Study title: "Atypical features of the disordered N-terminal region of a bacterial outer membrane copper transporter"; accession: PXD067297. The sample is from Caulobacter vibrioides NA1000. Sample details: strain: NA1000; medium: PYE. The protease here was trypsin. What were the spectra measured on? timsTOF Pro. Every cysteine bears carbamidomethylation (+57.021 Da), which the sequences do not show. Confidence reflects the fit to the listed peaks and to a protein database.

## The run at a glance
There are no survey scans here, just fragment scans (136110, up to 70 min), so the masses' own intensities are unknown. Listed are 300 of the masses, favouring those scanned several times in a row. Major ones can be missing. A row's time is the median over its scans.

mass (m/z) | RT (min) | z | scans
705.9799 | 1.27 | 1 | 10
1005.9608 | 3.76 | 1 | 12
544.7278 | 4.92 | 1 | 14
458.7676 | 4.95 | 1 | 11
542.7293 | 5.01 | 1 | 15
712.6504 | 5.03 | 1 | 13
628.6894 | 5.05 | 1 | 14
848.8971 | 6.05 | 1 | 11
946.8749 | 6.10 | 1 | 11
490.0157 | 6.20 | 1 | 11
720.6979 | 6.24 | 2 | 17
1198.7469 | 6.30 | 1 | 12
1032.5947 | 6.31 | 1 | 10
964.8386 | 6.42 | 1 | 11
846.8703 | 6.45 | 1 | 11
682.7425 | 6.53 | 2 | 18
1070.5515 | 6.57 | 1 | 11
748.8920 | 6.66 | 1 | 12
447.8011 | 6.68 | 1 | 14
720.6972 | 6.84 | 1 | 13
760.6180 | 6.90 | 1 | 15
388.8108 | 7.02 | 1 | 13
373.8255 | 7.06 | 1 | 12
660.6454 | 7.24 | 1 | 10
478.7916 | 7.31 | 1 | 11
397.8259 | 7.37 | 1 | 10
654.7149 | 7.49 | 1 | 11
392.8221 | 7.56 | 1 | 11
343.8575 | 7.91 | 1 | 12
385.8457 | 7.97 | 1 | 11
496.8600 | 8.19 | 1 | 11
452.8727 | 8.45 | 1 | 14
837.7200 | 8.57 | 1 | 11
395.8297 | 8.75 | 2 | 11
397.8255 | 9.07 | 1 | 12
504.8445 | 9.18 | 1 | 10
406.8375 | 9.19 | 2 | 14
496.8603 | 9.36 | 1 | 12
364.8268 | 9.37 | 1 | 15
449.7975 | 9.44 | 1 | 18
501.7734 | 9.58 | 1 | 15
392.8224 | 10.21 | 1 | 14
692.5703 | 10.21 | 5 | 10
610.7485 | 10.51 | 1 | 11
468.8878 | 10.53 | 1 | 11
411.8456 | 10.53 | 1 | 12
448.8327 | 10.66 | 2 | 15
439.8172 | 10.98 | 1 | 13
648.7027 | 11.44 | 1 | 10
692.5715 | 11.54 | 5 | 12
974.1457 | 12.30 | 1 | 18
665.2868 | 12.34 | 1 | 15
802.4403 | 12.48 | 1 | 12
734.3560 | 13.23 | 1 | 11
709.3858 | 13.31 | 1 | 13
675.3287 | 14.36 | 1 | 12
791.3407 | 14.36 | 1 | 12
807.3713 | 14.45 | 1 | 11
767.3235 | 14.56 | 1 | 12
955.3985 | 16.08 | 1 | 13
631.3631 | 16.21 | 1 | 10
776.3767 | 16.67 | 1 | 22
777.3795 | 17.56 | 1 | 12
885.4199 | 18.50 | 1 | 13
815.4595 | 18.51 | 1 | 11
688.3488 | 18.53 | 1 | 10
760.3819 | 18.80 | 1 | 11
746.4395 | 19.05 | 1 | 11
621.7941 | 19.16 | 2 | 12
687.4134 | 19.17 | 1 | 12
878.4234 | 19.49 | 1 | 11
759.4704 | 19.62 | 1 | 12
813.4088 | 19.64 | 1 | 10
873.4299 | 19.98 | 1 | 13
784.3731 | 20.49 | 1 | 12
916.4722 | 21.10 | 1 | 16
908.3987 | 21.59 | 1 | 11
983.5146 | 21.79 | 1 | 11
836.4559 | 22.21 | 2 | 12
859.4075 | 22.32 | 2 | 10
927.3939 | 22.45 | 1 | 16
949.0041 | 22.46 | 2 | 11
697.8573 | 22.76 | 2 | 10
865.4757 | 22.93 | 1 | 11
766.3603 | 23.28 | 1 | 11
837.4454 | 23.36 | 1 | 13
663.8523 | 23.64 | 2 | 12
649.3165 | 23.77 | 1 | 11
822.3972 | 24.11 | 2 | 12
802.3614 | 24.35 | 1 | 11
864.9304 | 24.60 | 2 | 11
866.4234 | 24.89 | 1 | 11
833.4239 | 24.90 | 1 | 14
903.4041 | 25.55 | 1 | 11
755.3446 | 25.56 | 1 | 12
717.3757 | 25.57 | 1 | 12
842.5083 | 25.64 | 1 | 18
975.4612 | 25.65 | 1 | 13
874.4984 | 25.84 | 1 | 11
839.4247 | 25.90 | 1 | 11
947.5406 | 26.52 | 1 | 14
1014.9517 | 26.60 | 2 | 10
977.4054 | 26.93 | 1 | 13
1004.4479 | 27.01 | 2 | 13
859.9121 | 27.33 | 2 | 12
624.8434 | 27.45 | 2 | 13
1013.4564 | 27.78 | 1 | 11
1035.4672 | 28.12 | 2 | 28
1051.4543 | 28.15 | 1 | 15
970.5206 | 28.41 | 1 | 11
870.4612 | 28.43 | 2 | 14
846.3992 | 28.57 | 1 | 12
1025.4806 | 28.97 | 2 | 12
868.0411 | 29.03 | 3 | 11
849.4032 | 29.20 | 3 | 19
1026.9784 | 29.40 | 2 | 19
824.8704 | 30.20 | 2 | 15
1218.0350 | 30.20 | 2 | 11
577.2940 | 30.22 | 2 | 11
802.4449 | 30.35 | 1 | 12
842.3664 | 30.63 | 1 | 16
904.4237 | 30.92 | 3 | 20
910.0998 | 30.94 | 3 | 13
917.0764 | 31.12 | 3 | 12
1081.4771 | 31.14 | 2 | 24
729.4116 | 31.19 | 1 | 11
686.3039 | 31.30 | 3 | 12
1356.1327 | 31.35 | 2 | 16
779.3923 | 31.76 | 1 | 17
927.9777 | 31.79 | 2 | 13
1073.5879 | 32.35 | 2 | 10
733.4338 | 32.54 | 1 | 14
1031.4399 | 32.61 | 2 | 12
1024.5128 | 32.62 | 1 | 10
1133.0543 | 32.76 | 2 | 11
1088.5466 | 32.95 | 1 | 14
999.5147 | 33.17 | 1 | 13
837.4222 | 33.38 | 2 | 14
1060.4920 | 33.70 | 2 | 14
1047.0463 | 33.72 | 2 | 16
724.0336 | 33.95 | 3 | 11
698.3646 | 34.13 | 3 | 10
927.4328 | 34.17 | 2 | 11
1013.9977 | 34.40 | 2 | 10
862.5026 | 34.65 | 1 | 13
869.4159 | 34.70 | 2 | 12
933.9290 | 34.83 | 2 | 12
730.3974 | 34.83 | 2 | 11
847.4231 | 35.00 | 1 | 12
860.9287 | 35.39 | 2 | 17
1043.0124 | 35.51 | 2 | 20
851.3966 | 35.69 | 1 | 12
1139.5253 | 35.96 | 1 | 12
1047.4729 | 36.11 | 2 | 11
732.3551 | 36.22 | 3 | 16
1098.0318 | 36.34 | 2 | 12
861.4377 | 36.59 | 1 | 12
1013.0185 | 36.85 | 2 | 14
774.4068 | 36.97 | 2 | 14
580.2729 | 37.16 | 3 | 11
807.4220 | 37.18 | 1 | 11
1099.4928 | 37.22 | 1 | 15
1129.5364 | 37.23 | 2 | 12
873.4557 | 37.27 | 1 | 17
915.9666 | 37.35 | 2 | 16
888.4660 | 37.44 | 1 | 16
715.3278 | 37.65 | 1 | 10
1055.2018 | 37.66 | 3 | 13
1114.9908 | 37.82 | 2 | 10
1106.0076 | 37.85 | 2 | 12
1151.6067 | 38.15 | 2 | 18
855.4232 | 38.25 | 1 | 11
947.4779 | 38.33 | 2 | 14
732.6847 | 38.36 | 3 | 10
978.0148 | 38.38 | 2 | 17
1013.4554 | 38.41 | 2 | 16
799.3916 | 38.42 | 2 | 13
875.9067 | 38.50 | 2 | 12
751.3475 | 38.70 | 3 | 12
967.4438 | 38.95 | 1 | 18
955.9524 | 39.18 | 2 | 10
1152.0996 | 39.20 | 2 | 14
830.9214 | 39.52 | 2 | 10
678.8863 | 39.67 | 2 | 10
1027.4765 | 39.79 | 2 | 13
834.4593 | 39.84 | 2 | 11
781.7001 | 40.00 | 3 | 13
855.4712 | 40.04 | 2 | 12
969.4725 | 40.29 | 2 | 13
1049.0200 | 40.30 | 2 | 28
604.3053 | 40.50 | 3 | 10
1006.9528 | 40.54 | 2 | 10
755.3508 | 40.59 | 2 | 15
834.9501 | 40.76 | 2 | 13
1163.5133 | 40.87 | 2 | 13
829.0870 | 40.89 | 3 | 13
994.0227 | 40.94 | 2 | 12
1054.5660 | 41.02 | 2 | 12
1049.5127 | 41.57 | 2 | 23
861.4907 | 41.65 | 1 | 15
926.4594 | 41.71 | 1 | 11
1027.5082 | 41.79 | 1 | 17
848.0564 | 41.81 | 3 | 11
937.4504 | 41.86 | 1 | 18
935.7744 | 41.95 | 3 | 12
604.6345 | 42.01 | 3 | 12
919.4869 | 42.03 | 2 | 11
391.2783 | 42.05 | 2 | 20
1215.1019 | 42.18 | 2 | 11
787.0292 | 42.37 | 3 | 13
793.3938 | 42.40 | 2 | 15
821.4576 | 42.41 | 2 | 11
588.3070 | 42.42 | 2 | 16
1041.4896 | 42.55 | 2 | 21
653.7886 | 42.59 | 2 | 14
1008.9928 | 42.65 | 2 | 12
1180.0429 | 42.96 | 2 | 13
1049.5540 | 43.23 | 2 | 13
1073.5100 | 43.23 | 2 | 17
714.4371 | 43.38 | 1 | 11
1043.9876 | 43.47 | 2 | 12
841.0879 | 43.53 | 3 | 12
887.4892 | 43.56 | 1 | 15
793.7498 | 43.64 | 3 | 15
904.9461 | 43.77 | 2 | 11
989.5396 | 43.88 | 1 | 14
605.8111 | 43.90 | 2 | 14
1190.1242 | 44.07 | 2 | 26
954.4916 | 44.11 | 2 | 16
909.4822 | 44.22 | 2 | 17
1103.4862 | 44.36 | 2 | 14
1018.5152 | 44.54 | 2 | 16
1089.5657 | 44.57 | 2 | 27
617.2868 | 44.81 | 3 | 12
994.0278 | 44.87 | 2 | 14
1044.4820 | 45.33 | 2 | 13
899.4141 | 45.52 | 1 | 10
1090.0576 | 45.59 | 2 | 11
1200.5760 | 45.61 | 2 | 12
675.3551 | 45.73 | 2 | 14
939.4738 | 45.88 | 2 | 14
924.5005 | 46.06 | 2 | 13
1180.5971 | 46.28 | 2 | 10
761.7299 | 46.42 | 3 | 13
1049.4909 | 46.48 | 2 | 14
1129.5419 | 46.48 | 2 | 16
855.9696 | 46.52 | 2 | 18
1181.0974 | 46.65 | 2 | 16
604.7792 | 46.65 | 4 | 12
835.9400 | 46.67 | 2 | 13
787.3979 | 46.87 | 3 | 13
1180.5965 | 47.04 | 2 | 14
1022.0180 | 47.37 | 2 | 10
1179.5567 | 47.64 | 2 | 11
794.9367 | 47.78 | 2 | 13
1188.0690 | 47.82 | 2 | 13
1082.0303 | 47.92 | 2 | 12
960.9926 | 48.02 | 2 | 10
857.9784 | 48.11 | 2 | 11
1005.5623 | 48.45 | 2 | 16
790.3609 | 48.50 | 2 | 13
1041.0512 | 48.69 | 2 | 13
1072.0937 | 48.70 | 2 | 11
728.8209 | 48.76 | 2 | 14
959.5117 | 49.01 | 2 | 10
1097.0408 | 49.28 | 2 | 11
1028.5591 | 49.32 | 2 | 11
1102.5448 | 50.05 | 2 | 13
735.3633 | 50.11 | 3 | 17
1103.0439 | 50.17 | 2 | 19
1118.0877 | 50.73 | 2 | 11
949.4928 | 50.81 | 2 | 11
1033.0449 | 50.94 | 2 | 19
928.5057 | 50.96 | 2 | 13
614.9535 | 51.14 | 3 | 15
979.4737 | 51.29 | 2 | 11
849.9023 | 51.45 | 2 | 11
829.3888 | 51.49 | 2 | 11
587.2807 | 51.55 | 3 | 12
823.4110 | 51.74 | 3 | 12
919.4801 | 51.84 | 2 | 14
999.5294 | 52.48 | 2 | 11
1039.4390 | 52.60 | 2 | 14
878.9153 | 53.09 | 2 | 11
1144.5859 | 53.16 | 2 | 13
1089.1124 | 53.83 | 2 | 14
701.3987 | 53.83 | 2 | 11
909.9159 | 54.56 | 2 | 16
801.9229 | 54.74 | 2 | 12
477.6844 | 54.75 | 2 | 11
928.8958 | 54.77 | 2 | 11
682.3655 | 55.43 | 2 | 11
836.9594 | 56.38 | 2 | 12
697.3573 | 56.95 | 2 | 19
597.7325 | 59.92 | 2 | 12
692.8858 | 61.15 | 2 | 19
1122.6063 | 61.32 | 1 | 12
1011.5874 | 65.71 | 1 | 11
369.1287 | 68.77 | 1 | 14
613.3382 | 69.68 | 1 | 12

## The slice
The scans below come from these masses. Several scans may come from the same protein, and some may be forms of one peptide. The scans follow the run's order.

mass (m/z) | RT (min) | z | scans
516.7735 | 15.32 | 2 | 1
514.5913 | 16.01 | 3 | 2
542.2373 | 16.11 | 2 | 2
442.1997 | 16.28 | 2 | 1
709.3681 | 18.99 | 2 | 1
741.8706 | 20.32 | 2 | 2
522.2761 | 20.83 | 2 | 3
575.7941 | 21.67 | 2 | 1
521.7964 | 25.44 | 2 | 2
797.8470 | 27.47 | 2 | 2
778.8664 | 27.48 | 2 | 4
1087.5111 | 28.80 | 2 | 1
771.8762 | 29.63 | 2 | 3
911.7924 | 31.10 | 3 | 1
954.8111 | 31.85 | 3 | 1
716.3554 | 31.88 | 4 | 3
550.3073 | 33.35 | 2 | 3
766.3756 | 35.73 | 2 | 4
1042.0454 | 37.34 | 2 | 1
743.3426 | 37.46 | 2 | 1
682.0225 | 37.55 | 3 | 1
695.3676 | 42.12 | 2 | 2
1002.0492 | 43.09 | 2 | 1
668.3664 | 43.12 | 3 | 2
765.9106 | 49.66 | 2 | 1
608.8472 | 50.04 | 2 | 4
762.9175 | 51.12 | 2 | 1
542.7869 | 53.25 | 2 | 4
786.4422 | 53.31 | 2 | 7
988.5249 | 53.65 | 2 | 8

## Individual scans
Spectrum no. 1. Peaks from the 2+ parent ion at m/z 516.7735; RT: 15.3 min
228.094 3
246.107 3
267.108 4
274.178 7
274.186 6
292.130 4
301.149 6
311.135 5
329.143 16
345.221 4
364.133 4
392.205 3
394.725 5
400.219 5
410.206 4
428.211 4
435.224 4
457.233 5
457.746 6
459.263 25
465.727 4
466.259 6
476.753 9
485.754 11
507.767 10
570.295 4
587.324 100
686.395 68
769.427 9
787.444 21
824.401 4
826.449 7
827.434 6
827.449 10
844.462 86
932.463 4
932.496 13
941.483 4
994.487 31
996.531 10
Likeliest peptide: TSGTVQNAVR (prob. 99%)
From: TonB dependent receptor (CCNA_02743, A0A0H3C9W4)
What each peak is: 587.324 (y_5); 844.462 (y_8); 686.395 (y_6); 459.263 (y_4); 787.444 (y_7); 329.143 (b_4-H2O); 507.767 (prec-H2O++); 769.427 (y_7-H2O); 826.449 (y_8-H2O); 827.434 (y_8-NH3); 274.186 (y_2); 466.259 (y_9++); 457.746 (y_9-NH3++); 570.295 (y_5-NH3); 345.221 (y_3); 428.211 (b_5-H2O); 228.094 (b_3-H2O); 246.107 (b_3)

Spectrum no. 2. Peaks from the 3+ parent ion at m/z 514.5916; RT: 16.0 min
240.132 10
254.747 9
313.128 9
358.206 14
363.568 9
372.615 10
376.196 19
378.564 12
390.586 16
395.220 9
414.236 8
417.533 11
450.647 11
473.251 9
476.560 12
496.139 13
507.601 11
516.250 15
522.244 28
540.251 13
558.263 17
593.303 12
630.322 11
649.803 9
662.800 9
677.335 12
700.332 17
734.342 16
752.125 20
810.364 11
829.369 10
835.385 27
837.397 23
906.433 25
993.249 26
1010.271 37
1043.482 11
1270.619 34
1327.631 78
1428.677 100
Likeliest peptide: LTGGAVHATDATNASR (prob. 90%)
From: Glycerol kinase (glpK, A0A0H3C917)
What each peak is: 1428.677 (y_15); 1327.631 (y_14); 1270.619 (y_13); 522.244 (y_10++); 835.385 (y_8); 906.433 (y_9); 734.342 (y_7); 1043.482 (y_10)

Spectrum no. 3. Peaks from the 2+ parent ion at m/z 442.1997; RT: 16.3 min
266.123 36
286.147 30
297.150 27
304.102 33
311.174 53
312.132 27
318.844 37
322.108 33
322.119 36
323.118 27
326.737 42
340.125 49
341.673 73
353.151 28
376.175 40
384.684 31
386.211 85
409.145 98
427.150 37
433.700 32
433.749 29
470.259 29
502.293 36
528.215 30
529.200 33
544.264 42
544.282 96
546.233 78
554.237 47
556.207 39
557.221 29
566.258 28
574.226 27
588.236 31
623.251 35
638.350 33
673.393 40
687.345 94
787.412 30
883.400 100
Likeliest peptide: DSHSFYK (prob. 85%)
From: TonB dependent receptor (CCNA_02743, A0A0H3C9W4)
What each peak is: 409.145 (b_4-H2O); 544.282 (y_4); 546.233 (a_5); 340.125 (b_3); 376.175 (y_6-NH3++); 556.207 (b_5-H2O); 427.150 (b_4); 322.119 (b_3-H2O); 384.684 (y_6++); 312.132 (a_3); 574.226 (b_5)

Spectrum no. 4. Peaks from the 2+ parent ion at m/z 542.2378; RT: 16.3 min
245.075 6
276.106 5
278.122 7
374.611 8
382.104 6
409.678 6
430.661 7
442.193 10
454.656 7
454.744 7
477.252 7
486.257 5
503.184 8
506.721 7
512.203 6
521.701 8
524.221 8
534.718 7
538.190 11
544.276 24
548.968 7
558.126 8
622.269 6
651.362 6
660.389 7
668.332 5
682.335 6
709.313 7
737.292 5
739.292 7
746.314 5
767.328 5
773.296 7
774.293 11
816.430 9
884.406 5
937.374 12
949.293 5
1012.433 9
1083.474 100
Likeliest peptide: AEDSHSFYK (prob. 98%)
From: TonB dependent receptor (CCNA_02743, A0A0H3C9W4)
What each peak is: 1083.474 (prec); 544.276 (y_4); 937.374 (b_8); 774.293 (b_7); 442.193 (y_7++); 1012.433 (y_8); 506.721 (y_8++)

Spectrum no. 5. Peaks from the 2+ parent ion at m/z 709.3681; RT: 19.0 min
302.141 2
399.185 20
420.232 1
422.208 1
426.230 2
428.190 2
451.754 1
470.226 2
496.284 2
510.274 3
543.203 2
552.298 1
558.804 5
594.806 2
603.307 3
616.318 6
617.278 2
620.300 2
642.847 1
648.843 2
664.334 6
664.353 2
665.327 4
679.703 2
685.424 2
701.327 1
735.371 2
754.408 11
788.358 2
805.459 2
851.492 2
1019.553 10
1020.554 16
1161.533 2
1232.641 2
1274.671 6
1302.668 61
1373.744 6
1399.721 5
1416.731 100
Likeliest peptide: KKPAEEAPPAPDAP (prob. 99%)
From: Glycerol-3-phosphate acyltransferase (plsY, B8GZK4)
What each peak is: 1302.668 (b_13); 399.185 (y_4); 754.408 (b_7); 1019.553 (b_10); 1274.671 (a_13); 664.334 (y_7); 616.318 (b_12++); 558.804 (b_11++); 510.274 (b_10++); 470.226 (y_5); 735.371 (y_8); 426.230 (b_8++); 1161.533 (y_12)

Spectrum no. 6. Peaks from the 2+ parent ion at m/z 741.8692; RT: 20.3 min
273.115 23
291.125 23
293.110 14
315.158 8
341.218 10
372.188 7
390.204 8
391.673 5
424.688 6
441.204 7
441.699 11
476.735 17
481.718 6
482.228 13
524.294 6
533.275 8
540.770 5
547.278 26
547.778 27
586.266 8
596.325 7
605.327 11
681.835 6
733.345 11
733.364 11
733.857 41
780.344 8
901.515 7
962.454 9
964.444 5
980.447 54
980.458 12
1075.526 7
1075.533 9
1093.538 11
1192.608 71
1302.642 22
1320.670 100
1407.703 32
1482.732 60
Likeliest peptide: EYVGHGHTVIVQSG (prob. 99%)
From: Alanine dehydrogenase (CCNA_03689, A0A0H3CC84)
What each peak is: 1320.670 (b_12); 1192.608 (b_11); 1482.732 (prec); 1407.703 (b_13); 547.778 (b_10++ M+1); 547.278 (b_10++); 273.115 (y_3-H2O); 291.125 (y_3); 1302.642 (b_12-H2O); 293.110 (b_2); 980.458 (b_9); 733.364 (prec-NH3++); 1093.538 (b_10); 341.218 (internal IVQ); 1075.533 (b_10-H2O); 962.454 (b_9-H2O); 390.204 (y_4); 780.344 (b_7); 586.266 (b_5); 441.204 (b_8++); 372.188 (y_4-H2O); 481.718 (b_9-H2O++)

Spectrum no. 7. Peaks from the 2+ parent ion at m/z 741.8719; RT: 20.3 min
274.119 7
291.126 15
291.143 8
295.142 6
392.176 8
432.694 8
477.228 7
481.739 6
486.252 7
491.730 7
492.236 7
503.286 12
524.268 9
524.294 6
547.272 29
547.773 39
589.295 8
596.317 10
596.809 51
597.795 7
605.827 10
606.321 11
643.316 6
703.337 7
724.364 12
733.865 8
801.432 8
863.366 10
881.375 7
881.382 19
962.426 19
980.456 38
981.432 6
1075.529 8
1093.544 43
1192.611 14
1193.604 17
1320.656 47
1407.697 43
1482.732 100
The same precursor as scan 6 and at about the same time. The peaks in common include that scan's b_9, b_10, b_10++, b_11, b_12, b_13 and y_3.
Likeliest peptide: EYVGHGHTVIVQSG (prob. 99%)
From: Alanine dehydrogenase (CCNA_03689, A0A0H3CC84)
What each peak is: 1482.732 (prec); 596.809 (b_11++); 1320.656 (b_12); 1093.544 (b_10); 1407.697 (b_13); 547.773 (b_10++ M+1); 980.456 (b_9); 547.272 (b_10++); 881.382 (b_8); 291.126 (y_3); 1192.611 (b_11); 503.286 (y_5); 863.366 (b_8-H2O); 1075.529 (b_10-H2O); 392.176 (b_3); 486.252 (y_5-NH3)

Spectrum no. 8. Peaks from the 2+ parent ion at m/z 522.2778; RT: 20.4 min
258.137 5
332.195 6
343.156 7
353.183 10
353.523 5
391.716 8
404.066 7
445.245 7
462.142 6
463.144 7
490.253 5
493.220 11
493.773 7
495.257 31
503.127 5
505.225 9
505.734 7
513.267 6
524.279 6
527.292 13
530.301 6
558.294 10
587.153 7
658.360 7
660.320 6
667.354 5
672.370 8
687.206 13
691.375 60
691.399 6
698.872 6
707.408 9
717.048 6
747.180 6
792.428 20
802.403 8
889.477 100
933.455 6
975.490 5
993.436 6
Likeliest peptide: GPPTPVYGAGK (prob. 99%)
From: TonB dependent receptor (CCNA_02743, A0A0H3C9W4)
What each peak is: 889.477 (y_9); 691.375 (y_7); 495.257 (y_5); 792.428 (y_8); 353.183 (b_4); 558.294 (internal PTPVY); 445.245 (y_9++); 493.773 (y_10++); 332.195 (y_4); 513.267 (prec-H2O++)

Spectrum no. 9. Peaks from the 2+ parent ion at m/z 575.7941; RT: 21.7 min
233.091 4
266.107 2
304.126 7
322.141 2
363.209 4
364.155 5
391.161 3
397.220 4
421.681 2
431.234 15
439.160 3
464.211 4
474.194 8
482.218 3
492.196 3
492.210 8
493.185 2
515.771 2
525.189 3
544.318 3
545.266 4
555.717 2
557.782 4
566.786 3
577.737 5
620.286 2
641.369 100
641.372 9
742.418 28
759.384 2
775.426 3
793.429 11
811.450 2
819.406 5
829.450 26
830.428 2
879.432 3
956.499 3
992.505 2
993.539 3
Likeliest peptide: GTYSTPIGGAAR (prob. 99%)
From: TonB dependent receptor (CCNA_02743, A0A0H3C9W4)
What each peak is: 742.418 (y_8); 829.450 (y_9); 431.234 (y_5); 641.372 (y_7); 492.210 (b_5-H2O); 304.126 (b_3-H2O); 391.161 (b_4-H2O); 566.786 (prec-H2O++); 544.318 (y_6); 322.141 (b_3); 992.505 (y_10)

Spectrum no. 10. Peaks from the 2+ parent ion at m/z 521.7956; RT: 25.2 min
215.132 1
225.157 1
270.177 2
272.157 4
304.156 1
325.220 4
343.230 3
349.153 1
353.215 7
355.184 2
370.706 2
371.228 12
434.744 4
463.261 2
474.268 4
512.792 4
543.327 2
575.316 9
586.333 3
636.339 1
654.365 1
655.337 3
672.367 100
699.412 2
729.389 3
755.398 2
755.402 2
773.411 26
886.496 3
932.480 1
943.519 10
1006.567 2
Likeliest peptide: VGLTPTAVRE (prob. 99%)
From: Alanine dehydrogenase (CCNA_03689, A0A0H3CC84)
What each peak is: 672.367 (y_6); 773.411 (y_7); 371.228 (b_4); 943.519 (y_9); 575.316 (y_5); 353.215 (b_4-H2O); 434.744 (y_8-H2O++); 272.157 (internal GLT); 512.792 (prec-H2O++); 474.268 (y_4); 343.230 (a_4); 886.496 (y_8); 655.337 (y_6-NH3); 463.261 (y_9-H2O++); 270.177 (b_3); 755.402 (y_7-H2O); 304.156 (y_2)

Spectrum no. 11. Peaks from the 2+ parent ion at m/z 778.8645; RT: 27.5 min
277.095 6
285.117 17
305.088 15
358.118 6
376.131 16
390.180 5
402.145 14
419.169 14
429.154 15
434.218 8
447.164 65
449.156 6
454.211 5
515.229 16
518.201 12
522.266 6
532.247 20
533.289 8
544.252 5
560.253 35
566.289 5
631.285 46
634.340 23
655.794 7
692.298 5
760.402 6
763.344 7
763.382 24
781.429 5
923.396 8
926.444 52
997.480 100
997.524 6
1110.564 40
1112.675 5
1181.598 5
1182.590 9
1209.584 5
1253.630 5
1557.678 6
Likeliest peptide: SGCAAIAYETVTDAK (prob. 99%)
From: Alanine dehydrogenase (CCNA_03689, A0A0H3CC84)
What each peak is: 997.480 (y_9); 447.164 (b_5); 926.444 (y_8); 631.285 (b_7); 1110.564 (y_10); 560.253 (b_6); 763.382 (y_7); 634.340 (y_6); 376.131 (b_4); 305.088 (b_3); 429.154 (b_5-H2O); 419.169 (a_5); 533.289 (y_5); 434.218 (y_4); 923.396 (b_9); 277.095 (a_3); 358.118 (b_4-H2O); 1181.598 (y_11)

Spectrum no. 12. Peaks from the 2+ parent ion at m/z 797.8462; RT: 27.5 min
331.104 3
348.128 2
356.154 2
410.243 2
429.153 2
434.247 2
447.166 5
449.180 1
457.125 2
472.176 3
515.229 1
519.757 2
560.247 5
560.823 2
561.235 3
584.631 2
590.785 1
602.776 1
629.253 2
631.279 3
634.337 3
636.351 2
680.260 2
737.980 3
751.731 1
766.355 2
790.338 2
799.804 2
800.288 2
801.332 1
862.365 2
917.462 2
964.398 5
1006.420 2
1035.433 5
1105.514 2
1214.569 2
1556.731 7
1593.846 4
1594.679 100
Likeliest peptide: SGCAAIAYETVTDAK, carrying a potassium ion in place of a proton (+37.956 Da) at an undetermined site (prob. 40%)
From: Alanine dehydrogenase (CCNA_03689, A0A0H3CC84), if the peptide is right
What each peak is: 1594.679 (prec); 1035.433 (y_9); 560.247 (b_6); 964.398 (y_8); 447.166 (b_5); 634.337 (y_6); 631.279 (b_7); 429.153 (b_5-H2O); 801.332 (y_7)

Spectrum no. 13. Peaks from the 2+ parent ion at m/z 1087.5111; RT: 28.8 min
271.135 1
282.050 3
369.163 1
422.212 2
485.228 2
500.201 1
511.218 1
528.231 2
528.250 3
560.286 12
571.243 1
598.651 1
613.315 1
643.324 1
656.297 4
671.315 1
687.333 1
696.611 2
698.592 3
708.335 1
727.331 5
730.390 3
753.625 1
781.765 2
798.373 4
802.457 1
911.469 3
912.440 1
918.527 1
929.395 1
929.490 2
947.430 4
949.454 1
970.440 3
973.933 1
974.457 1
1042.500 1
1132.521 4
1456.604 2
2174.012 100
Likeliest peptide: GVAGDQQAALMGQGCVAPGQMK (prob. 90%)
From: Glycerol kinase (glpK, A0A0H3C917)
What each peak is: 2174.012 (prec); 560.286 (y_5); 727.331 (b_8); 798.373 (b_9); 1132.521 (y_11); 947.430 (y_9); 656.297 (b_7); 528.250 (b_6); 730.390 (y_7); 911.469 (b_10); 973.933 (y_19++); 1042.500 (b_11); 511.218 (b_6-NH3)

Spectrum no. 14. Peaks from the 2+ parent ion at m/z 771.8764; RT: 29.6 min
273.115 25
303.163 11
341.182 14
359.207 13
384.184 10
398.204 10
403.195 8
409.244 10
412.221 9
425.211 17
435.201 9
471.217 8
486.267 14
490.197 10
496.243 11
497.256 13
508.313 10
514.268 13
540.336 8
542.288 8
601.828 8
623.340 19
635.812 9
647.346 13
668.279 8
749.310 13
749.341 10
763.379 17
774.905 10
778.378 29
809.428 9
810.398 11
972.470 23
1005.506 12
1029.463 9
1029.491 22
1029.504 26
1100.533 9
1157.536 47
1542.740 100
Likeliest peptide: SGAGLGAGYADDVYVK (prob. 99%)
From: Alanine dehydrogenase (CCNA_03689, A0A0H3CC84)
What each peak is: 1542.740 (prec); 1157.536 (y_11); 273.115 (b_4); 972.470 (y_8); 1029.491 (y_9); 623.340 (y_5); 425.211 (b_6-H2O); 486.267 (a_7); 514.268 (b_7); 496.243 (b_7-H2O); 508.313 (y_4); 409.244 (y_3); 1100.533 (y_10); 635.812 (y_12++)

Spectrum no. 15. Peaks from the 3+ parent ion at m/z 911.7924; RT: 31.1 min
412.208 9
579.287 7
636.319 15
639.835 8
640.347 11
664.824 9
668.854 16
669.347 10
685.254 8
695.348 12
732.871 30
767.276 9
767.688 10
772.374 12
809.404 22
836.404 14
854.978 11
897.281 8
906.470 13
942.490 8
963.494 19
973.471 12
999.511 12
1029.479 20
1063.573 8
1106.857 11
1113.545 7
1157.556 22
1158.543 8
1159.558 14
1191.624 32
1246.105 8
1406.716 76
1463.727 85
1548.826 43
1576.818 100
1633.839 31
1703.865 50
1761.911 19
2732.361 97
Against scan 14, this peptide measures about 1190.62 Da heavier. Recurring here: that scan's y_9 and y_11. Moved by the same mass: that scan's b_4 to 1463.727 (b_15 here).
Likeliest peptide: YVGHGHTVIVQSGAGLGAGYADDVYVK (prob. 90%)
From: Alanine dehydrogenase (CCNA_03689, A0A0H3CC84)
What each peak is: 1576.818 (b_16); 1463.727 (b_15); 1406.716 (b_14); 1548.826 (a_16); 1191.624 (b_11); 1633.839 (b_17); 809.404 (y_7); 1157.556 (y_11); 1029.479 (y_9); 1761.911 (b_19); 695.348 (b_14-NH3++); 639.835 (b_12++); 1063.573 (b_10); 579.287 (y_11++); 1113.545 (b_23++)

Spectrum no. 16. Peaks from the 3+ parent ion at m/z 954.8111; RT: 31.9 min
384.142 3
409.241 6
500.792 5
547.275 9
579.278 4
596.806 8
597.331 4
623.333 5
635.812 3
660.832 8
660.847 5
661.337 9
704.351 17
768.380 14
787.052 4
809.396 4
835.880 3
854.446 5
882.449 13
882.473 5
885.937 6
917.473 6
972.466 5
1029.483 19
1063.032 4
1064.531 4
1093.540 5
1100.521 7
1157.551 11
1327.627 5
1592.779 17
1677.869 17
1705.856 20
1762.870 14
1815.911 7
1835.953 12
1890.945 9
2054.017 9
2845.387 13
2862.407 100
Against scan 15, the neutral mass is about 129.06 Da heavier. The peaks in common include scan 15's y_7, y_9, y_11 and y_11++. Moved by the same mass, divided by the ion's charge: that scan's b_12++ to 704.351 (b_13++ here), b_15 to 1592.779 (b_16 here), b_16 to 1705.856 (b_17 here), b_17 to 1762.870 (b_18 here), b_19 to 1890.945 (b_20 here).
Likeliest peptide: EYVGHGHTVIVQSGAGLGAGYADDVYVK (prob. 99%)
From: Alanine dehydrogenase (CCNA_03689, A0A0H3CC84)
What each peak is: 2862.407 (prec); 1705.856 (b_17); 1029.483 (y_9); 1677.869 (a_17); 1592.779 (b_16); 704.351 (b_13++); 1762.870 (b_18); 768.380 (b_15++); 1157.551 (y_11); 1890.945 (b_20); 2054.017 (b_21); 661.337 (b_12++ M+1); 547.275 (b_10++); 596.806 (b_11++); 660.832 (b_12++); 1815.911 (b_19-H2O); 1100.521 (y_10); 409.241 (y_3); 917.473 (b_19++); 623.333 (y_5); 1327.627 (y_13); 1093.540 (b_10); 972.466 (y_8); 809.396 (y_7); 1063.032 (b_22++); 579.278 (y_11++); 635.812 (y_12++)

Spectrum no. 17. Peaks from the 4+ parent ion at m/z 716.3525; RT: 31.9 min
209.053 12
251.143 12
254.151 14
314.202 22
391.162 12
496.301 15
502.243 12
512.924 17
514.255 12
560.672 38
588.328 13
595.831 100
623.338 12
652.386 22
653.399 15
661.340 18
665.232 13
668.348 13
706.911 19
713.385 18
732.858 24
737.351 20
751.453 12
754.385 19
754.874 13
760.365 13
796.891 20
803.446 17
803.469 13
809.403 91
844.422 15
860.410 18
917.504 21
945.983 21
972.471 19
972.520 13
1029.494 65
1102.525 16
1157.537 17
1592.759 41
The same neutral mass as scan 16, in a different charge state and at about the same time. The peaks in common include scan 16's b_16, y_5, y_7, y_8, y_9 and y_11.
Likeliest peptide: EYVGHGHTVIVQSGAGLGAGYADDVYVK (prob. 90%)
From: Alanine dehydrogenase (CCNA_03689, A0A0H3CC84)
What each peak is: 809.403 (y_7); 1029.494 (y_9); 1592.759 (b_16); 732.858 (b_14++); 945.983 (b_20++); 796.891 (b_16++); 972.471 (y_8); 1157.537 (y_11); 844.422 (b_17-H2O++); 623.338 (y_5)

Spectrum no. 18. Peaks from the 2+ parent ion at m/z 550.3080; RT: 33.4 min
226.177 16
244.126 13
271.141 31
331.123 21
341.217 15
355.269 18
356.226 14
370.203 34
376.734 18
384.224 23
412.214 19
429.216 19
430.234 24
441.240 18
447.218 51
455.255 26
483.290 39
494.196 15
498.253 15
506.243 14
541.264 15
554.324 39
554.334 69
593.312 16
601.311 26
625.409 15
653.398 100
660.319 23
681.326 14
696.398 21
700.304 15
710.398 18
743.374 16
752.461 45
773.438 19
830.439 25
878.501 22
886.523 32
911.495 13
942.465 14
Likeliest peptide: VAVLGGGVVGSNA (prob. 65%)
From: Alanine dehydrogenase (CCNA_03689, A0A0H3CC84), if the peptide is right
What each peak is: 653.398 (b_8); 554.334 (b_7); 447.218 (y_5); 752.461 (b_9); 271.141 (internal GGGV); 830.439 (y_10); 660.319 (y_8); 878.501 (b_11-H2O); 331.123 (y_4-NH3); 429.216 (y_5-H2O); 341.217 (internal AVLG); 911.495 (y_11-H2O)

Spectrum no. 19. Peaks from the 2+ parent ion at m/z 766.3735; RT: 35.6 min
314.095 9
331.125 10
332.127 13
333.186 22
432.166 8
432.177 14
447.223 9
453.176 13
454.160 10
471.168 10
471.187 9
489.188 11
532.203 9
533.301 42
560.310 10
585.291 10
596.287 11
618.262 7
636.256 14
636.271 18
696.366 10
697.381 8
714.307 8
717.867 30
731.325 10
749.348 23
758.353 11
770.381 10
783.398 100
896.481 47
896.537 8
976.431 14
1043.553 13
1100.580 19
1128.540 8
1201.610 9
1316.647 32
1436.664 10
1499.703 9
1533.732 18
Likeliest peptide: SQDTGFLSYTVTGR (prob. 99%)
From: TonB dependent receptor (CCNA_02743, A0A0H3C9W4)
What each peak is: 783.398 (y_7); 896.481 (y_8); 533.301 (y_5); 1316.647 (y_12); 749.348 (b_7); 333.186 (y_3); 1100.580 (y_10); 636.256 (b_6); 432.177 (b_4); 1043.553 (y_9); 489.188 (b_5); 731.325 (b_7-H2O); 696.366 (y_6); 331.125 (b_3); 314.095 (b_3-NH3); 471.187 (b_5-H2O); 1201.610 (y_11); 618.262 (b_6-H2O)

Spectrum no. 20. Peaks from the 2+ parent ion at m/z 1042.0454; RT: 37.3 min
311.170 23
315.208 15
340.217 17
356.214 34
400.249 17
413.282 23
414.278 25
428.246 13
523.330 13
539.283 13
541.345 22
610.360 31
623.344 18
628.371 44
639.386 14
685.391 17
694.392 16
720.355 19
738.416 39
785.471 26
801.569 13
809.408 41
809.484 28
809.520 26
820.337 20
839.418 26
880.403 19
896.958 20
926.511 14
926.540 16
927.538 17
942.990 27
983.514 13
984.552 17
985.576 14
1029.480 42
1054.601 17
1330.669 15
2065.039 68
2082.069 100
Against scan 14, the neutral mass is about 540.34 Da heavier. The peaks in common include scan 14's y_5 and y_9. Shifted by that mass: that scan's b_7 to 1054.601 (b_12 here).
Likeliest peptide: TVIVQSGAGLGAGYADDVYVK (prob. 90%)
From: Alanine dehydrogenase (CCNA_03689, A0A0H3CC84)
What each peak is: 628.371 (b_6); 1029.480 (y_9); 809.408 (y_7); 738.416 (b_8-H2O); 610.360 (b_6-H2O); 413.282 (b_4); 541.345 (b_5); 720.355 (y_6-H2O); 623.344 (y_5); 685.391 (b_7); 927.538 (b_10 M+1); 1054.601 (b_12); 926.540 (b_10); 523.330 (b_5-H2O)

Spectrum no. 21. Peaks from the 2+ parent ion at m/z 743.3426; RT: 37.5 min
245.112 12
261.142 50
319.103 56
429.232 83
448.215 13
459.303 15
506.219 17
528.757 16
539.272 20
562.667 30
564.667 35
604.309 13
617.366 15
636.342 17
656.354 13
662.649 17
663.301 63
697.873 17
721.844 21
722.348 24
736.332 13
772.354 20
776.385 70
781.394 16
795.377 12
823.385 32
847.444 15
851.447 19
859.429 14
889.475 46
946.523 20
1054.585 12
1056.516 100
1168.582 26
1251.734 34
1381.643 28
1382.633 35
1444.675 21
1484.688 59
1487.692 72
Likeliest peptide: TGCFMLINTGTDR (prob. 90%)
From: Glycerol kinase (glpK, A0A0H3C917)
What each peak is: 776.385 (y_7); 663.301 (y_6); 319.103 (b_3); 889.475 (y_8); 823.385 (b_7); 448.215 (y_4)

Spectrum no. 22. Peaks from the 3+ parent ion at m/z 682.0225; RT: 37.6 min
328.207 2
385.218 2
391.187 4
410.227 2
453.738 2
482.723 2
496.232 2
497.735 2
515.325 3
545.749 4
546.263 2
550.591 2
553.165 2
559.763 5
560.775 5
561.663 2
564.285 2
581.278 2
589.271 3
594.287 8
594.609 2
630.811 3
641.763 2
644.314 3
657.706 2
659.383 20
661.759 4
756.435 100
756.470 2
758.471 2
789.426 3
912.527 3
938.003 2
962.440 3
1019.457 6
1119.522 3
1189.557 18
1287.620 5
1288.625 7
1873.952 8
Likeliest peptide: VAPGTHTASFYGVPGSLNIR (prob. 90%)
From: TonB dependent receptor (CCNA_02743, A0A0H3C9W4)
What each peak is: 756.435 (y_7); 659.383 (y_6); 1189.557 (b_12); 1873.952 (y_18); 1288.625 (b_13); 515.325 (y_4); 912.527 (y_9); 385.218 (y_3-NH3)

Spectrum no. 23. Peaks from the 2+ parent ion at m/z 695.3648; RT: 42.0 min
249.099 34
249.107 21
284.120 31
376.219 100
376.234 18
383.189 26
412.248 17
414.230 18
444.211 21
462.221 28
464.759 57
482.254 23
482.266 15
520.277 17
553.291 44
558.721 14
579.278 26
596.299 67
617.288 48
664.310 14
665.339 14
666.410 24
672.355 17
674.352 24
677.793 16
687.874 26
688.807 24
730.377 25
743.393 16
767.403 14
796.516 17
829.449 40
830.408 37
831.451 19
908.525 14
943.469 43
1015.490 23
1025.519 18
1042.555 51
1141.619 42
Likeliest peptide: VLYAPDAVVNVTE (prob. 99%)
From: Quinone oxidoreductase (CCNA_00809, A0A0H3C6C3)
What each peak is: 376.219 (b_3); 596.299 (internal PDAVVN); 1042.555 (b_10); 943.469 (y_9); 1141.619 (b_11); 829.449 (b_8); 462.221 (y_4); 383.189 (internal PDAV); 730.377 (b_7); 249.107 (y_2); 444.211 (y_4-H2O); 1025.519 (b_10-NH3); 414.230 (internal VNVT)

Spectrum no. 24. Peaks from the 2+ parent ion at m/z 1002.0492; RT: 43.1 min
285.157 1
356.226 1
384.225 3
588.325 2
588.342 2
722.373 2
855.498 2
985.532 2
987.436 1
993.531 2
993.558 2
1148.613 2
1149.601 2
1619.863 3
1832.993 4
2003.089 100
Likeliest peptide: GLNVLNGELTHPAVAEALGK (prob. 90%)
From: Alanine dehydrogenase (CCNA_03689, A0A0H3CC84)
What each peak is: 2003.089 (prec); 1832.993 (y_18); 1619.863 (y_16); 384.225 (b_4); 855.498 (y_9); 1148.613 (b_11); 993.531 (prec-NH3++); 588.342 (y_6); 285.157 (b_3)

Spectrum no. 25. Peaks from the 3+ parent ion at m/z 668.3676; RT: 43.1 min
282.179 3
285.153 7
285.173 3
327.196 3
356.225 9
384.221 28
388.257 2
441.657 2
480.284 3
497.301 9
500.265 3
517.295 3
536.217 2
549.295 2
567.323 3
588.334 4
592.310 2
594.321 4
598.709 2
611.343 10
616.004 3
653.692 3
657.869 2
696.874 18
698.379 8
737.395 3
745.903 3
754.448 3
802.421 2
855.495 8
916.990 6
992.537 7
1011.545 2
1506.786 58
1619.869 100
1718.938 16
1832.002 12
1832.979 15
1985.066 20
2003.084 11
Same neutral mass as scan 24, at another charge and at about the same time. Shared peaks include that scan's b_3, b_4, y_6, y_9, y_16 and y_18.
Likeliest peptide: GLNVLNGELTHPAVAEALGK (prob. 99%)
From: Alanine dehydrogenase (CCNA_03689, A0A0H3CC84)
What each peak is: 1619.869 (y_16); 1506.786 (y_15); 384.221 (b_4); 696.874 (y_14++); 1718.938 (y_17); 1832.979 (y_18); 2003.084 (prec); 611.343 (b_6); 497.301 (b_5); 356.225 (a_4); 855.495 (y_9); 285.153 (b_3); 992.537 (y_10); 916.990 (y_18++); 588.334 (y_6); 594.321 (b_6-NH3); 500.265 (y_5-NH3); 480.284 (b_5-NH3); 517.295 (y_5); 1011.545 (b_10); 388.257 (y_4)

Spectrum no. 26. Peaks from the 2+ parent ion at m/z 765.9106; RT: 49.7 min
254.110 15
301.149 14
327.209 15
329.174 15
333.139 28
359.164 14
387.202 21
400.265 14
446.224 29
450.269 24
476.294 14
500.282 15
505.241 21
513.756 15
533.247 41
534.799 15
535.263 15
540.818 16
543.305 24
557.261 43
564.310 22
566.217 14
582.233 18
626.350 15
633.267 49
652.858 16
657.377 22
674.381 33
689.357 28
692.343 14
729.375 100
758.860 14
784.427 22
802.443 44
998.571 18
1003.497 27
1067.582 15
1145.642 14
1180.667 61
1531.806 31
Likeliest peptide: LLTAQFGAPVSLGGAE (prob. 90%)
From: TonB dependent receptor (CCNA_02743, A0A0H3C9W4)
What each peak is: 729.375 (y_8); 1180.667 (b_12-H2O); 802.443 (b_8); 674.381 (b_6); 446.224 (y_5); 333.139 (y_4); 784.427 (b_8-H2O); 998.571 (b_10); 1067.582 (b_11-H2O); 301.149 (internal TAQ)

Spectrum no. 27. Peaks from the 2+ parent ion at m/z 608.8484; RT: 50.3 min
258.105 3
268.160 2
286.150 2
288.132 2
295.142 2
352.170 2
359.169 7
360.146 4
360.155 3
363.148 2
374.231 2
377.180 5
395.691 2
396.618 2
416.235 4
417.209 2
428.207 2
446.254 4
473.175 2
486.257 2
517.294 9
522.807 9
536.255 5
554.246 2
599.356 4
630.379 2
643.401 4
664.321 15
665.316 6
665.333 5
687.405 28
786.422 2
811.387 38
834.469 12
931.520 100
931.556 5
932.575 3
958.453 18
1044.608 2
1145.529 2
Likeliest peptide: ATLPFGLALADK (prob. 99%)
From: Alanine dehydrogenase (CCNA_03689, A0A0H3CC84)
What each peak is: 931.520 (y_9); 687.405 (y_7); 834.469 (y_8); 517.294 (y_5); 522.807 (y_10++); 446.254 (y_4); 599.356 (internal PFGLAL); 630.379 (y_6); 1044.608 (y_10)

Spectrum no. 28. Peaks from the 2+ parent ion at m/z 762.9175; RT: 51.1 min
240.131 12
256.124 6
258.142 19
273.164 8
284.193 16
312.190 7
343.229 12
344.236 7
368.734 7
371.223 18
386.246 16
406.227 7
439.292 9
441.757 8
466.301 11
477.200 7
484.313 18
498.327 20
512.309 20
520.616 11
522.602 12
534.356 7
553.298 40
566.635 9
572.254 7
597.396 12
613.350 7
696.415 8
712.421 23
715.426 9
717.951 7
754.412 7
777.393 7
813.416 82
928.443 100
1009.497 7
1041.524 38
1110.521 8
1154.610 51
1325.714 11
Likeliest peptide: VTGLLLDPYFSATK (prob. 99%)
From: Glycerol kinase (glpK, A0A0H3C917)
What each peak is: 928.443 (y_8); 813.416 (y_7); 1154.610 (y_10); 553.298 (y_5); 1041.524 (y_9); 712.421 (b_7); 258.142 (b_3); 484.313 (b_5); 371.223 (b_4); 597.396 (b_6); 240.131 (b_3-H2O); 466.301 (b_5-H2O); 406.227 (y_4); 754.412 (prec-NH3++)

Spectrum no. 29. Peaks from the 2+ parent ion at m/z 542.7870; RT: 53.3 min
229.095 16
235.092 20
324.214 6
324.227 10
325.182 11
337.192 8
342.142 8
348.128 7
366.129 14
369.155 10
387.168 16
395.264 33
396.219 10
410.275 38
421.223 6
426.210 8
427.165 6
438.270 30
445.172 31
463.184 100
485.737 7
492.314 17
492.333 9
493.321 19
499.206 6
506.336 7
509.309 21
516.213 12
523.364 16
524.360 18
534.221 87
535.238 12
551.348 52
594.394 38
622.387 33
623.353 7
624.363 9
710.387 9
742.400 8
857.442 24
Likeliest peptide: GGLPLLAPMSE (prob. 99%)
From: Alanine dehydrogenase (CCNA_03689, A0A0H3CC84)
What each peak is: 463.184 (y_4); 534.221 (y_5); 551.348 (b_6); 410.275 (a_5); 594.394 (a_7); 395.264 (internal PLLA); 622.387 (b_7); 445.172 (y_4-H2O); 438.270 (b_5); 857.442 (y_8); 235.092 (y_2); 492.314 (internal PLLAP); 387.168 (internal APMS); 366.129 (y_3); 516.213 (y_5-H2O); 325.182 (b_4); 324.227 (internal LPL); 623.353 (internal PLLAPM)

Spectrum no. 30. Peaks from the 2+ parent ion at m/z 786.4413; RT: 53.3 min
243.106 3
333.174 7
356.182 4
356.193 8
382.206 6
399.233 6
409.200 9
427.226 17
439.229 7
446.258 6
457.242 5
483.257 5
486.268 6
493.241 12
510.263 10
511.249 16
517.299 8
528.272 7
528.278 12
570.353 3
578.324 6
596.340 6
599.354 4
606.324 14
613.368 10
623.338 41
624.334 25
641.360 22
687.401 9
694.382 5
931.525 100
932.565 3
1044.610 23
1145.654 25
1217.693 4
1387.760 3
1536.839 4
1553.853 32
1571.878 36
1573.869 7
Relative to scan 27, this peptide measures about 355.19 Da heavier. The peaks in common include scan 27's y_4, y_5, y_7, y_9 and y_10.
Likeliest peptide: ALGNATLPFGLALADK (prob. 99%)
From: Alanine dehydrogenase (CCNA_03689, A0A0H3CC84)
What each peak is: 931.525 (y_9); 1571.878 (prec); 1145.654 (y_11); 624.334 (b_7-NH3); 1044.610 (y_10); 641.360 (b_7); 427.226 (b_5); 511.249 (b_6-NH3); 528.278 (b_6); 510.263 (b_6-H2O); 613.368 (a_7); 687.401 (y_7); 517.299 (y_5); 356.193 (b_4); 333.174 (y_3); 446.258 (y_4); 486.268 (internal PFGLA); 399.233 (a_5); 694.382 (y_14++); 599.354 (internal PFGLAL); 1387.760 (y_14)

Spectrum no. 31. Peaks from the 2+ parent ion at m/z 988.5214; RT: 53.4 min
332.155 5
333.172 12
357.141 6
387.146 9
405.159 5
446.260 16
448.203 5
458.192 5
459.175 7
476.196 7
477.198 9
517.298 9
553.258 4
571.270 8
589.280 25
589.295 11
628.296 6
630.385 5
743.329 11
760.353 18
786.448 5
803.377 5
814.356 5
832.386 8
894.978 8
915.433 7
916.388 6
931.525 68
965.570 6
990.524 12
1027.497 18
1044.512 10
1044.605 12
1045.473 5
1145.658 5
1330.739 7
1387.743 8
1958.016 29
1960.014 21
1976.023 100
Against scan 30, the neutral mass is about 404.16 Da heavier. The peaks in common include scan 30's y_3, y_4, y_5, y_9, y_10, y_11 and y_14. Shifted by that mass: that scan's b_4 to 760.353 (b_8 here).
Likeliest peptide: TSSEALGNATLPFGLALADK (prob. 99%)
From: Alanine dehydrogenase (CCNA_03689, A0A0H3CC84)
What each peak is: 1976.023 (prec); 931.525 (y_9); 589.280 (b_6); 1027.497 (b_11-H2O); 760.353 (b_8); 446.260 (y_4); 333.172 (y_3); 1044.605 (y_10); 743.329 (b_8-NH3); 517.298 (y_5); 387.146 (b_4-H2O); 1387.743 (y_14); 571.270 (b_6-H2O); 476.196 (b_5); 1330.739 (y_13); 628.296 (b_7-H2O); 786.448 (y_16++); 814.356 (b_9-NH3); 448.203 (a_5); 458.192 (b_5-H2O); 630.385 (y_6); 405.159 (b_4); 1145.658 (y_11)

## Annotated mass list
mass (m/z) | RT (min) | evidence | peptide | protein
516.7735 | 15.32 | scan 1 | TSGTVQNAVR | TonB dependent receptor (A0A0H3C9W4)
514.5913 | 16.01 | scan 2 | LTGGAVHATDATNASR | glpK
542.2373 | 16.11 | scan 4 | AEDSHSFYK | TonB dependent receptor (A0A0H3C9W4)
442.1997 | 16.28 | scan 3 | DSHSFYK | TonB dependent receptor (A0A0H3C9W4)
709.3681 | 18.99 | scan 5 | KKPAEEAPPAPDAP | plsY
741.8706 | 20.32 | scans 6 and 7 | EYVGHGHTVIVQSG | Alanine dehydrogenase (A0A0H3CC84)
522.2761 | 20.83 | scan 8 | GPPTPVYGAGK | TonB dependent receptor (A0A0H3C9W4)
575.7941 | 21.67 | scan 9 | GTYSTPIGGAAR | TonB dependent receptor (A0A0H3C9W4)
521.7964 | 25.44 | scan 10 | VGLTPTAVRE | Alanine dehydrogenase (A0A0H3CC84)
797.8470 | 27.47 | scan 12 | SGCAAIAYETVTDAK + a potassium ion in place of a proton (+37.956 Da) (site open) (only a guess) | Alanine dehydrogenase (A0A0H3CC84), if the peptide is right
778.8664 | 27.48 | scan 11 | SGCAAIAYETVTDAK | Alanine dehydrogenase (A0A0H3CC84)
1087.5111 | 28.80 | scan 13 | GVAGDQQAALMGQGCVAPGQMK | glpK
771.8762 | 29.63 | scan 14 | SGAGLGAGYADDVYVK | Alanine dehydrogenase (A0A0H3CC84)
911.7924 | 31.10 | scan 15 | YVGHGHTVIVQSGAGLGAGYADDVYVK | Alanine dehydrogenase (A0A0H3CC84)
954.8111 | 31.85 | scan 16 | EYVGHGHTVIVQSGAGLGAGYADDVYVK | Alanine dehydrogenase (A0A0H3CC84)
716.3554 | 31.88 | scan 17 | EYVGHGHTVIVQSGAGLGAGYADDVYVK | Alanine dehydrogenase (A0A0H3CC84)
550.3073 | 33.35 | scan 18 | VAVLGGGVVGSNA (uncertain) | Alanine dehydrogenase (A0A0H3CC84), if the peptide is right
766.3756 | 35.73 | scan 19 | SQDTGFLSYTVTGR | TonB dependent receptor (A0A0H3C9W4)
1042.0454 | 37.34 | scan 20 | TVIVQSGAGLGAGYADDVYVK | Alanine dehydrogenase (A0A0H3CC84)
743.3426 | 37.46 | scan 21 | TGCFMLINTGTDR | glpK
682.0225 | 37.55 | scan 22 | VAPGTHTASFYGVPGSLNIR | TonB dependent receptor (A0A0H3C9W4)
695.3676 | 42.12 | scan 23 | VLYAPDAVVNVTE | Quinone oxidoreductase (A0A0H3C6C3)
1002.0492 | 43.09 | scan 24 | GLNVLNGELTHPAVAEALGK | Alanine dehydrogenase (A0A0H3CC84)
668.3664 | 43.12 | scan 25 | GLNVLNGELTHPAVAEALGK | Alanine dehydrogenase (A0A0H3CC84)
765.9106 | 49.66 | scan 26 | LLTAQFGAPVSLGGAE | TonB dependent receptor (A0A0H3C9W4)
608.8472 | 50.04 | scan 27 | ATLPFGLALADK | Alanine dehydrogenase (A0A0H3CC84)
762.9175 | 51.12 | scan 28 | VTGLLLDPYFSATK | glpK
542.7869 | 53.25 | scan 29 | GGLPLLAPMSE | Alanine dehydrogenase (A0A0H3CC84)
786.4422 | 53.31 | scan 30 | ALGNATLPFGLALADK | Alanine dehydrogenase (A0A0H3CC84)
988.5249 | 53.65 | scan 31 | TSSEALGNATLPFGLALADK | Alanine dehydrogenase (A0A0H3CC84)

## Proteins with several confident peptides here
- Scans 1, 3, 4, 8, 9, 19, 22 and 26: 8 peptides of TonB dependent receptor (CCNA_02743, A0A0H3C9W4). These scans cover residues 94-113, 131-142, 148-158, 195-210, 219-227, 511-524 and 732-741 of its 802 residues.
- Scans 2, 13, 21 and 28: 4 peptides of Glycerol kinase (glpK, A0A0H3C917). These scans cover residues 126-139, 172-187, 239-260 and 265-277 of its 496 residues.
- Scans 6, 7, 10, 11, 14, 15, 16, 17, 20, 24, 25, 27, 29, 30 and 31: 12 peptides of Alanine dehydrogenase (CCNA_03689, A0A0H3CC84). These scans cover residues 16-52, 110-135, 308-327 and 341-360 of its 370 residues. Scans 12 and 18 may belong here too.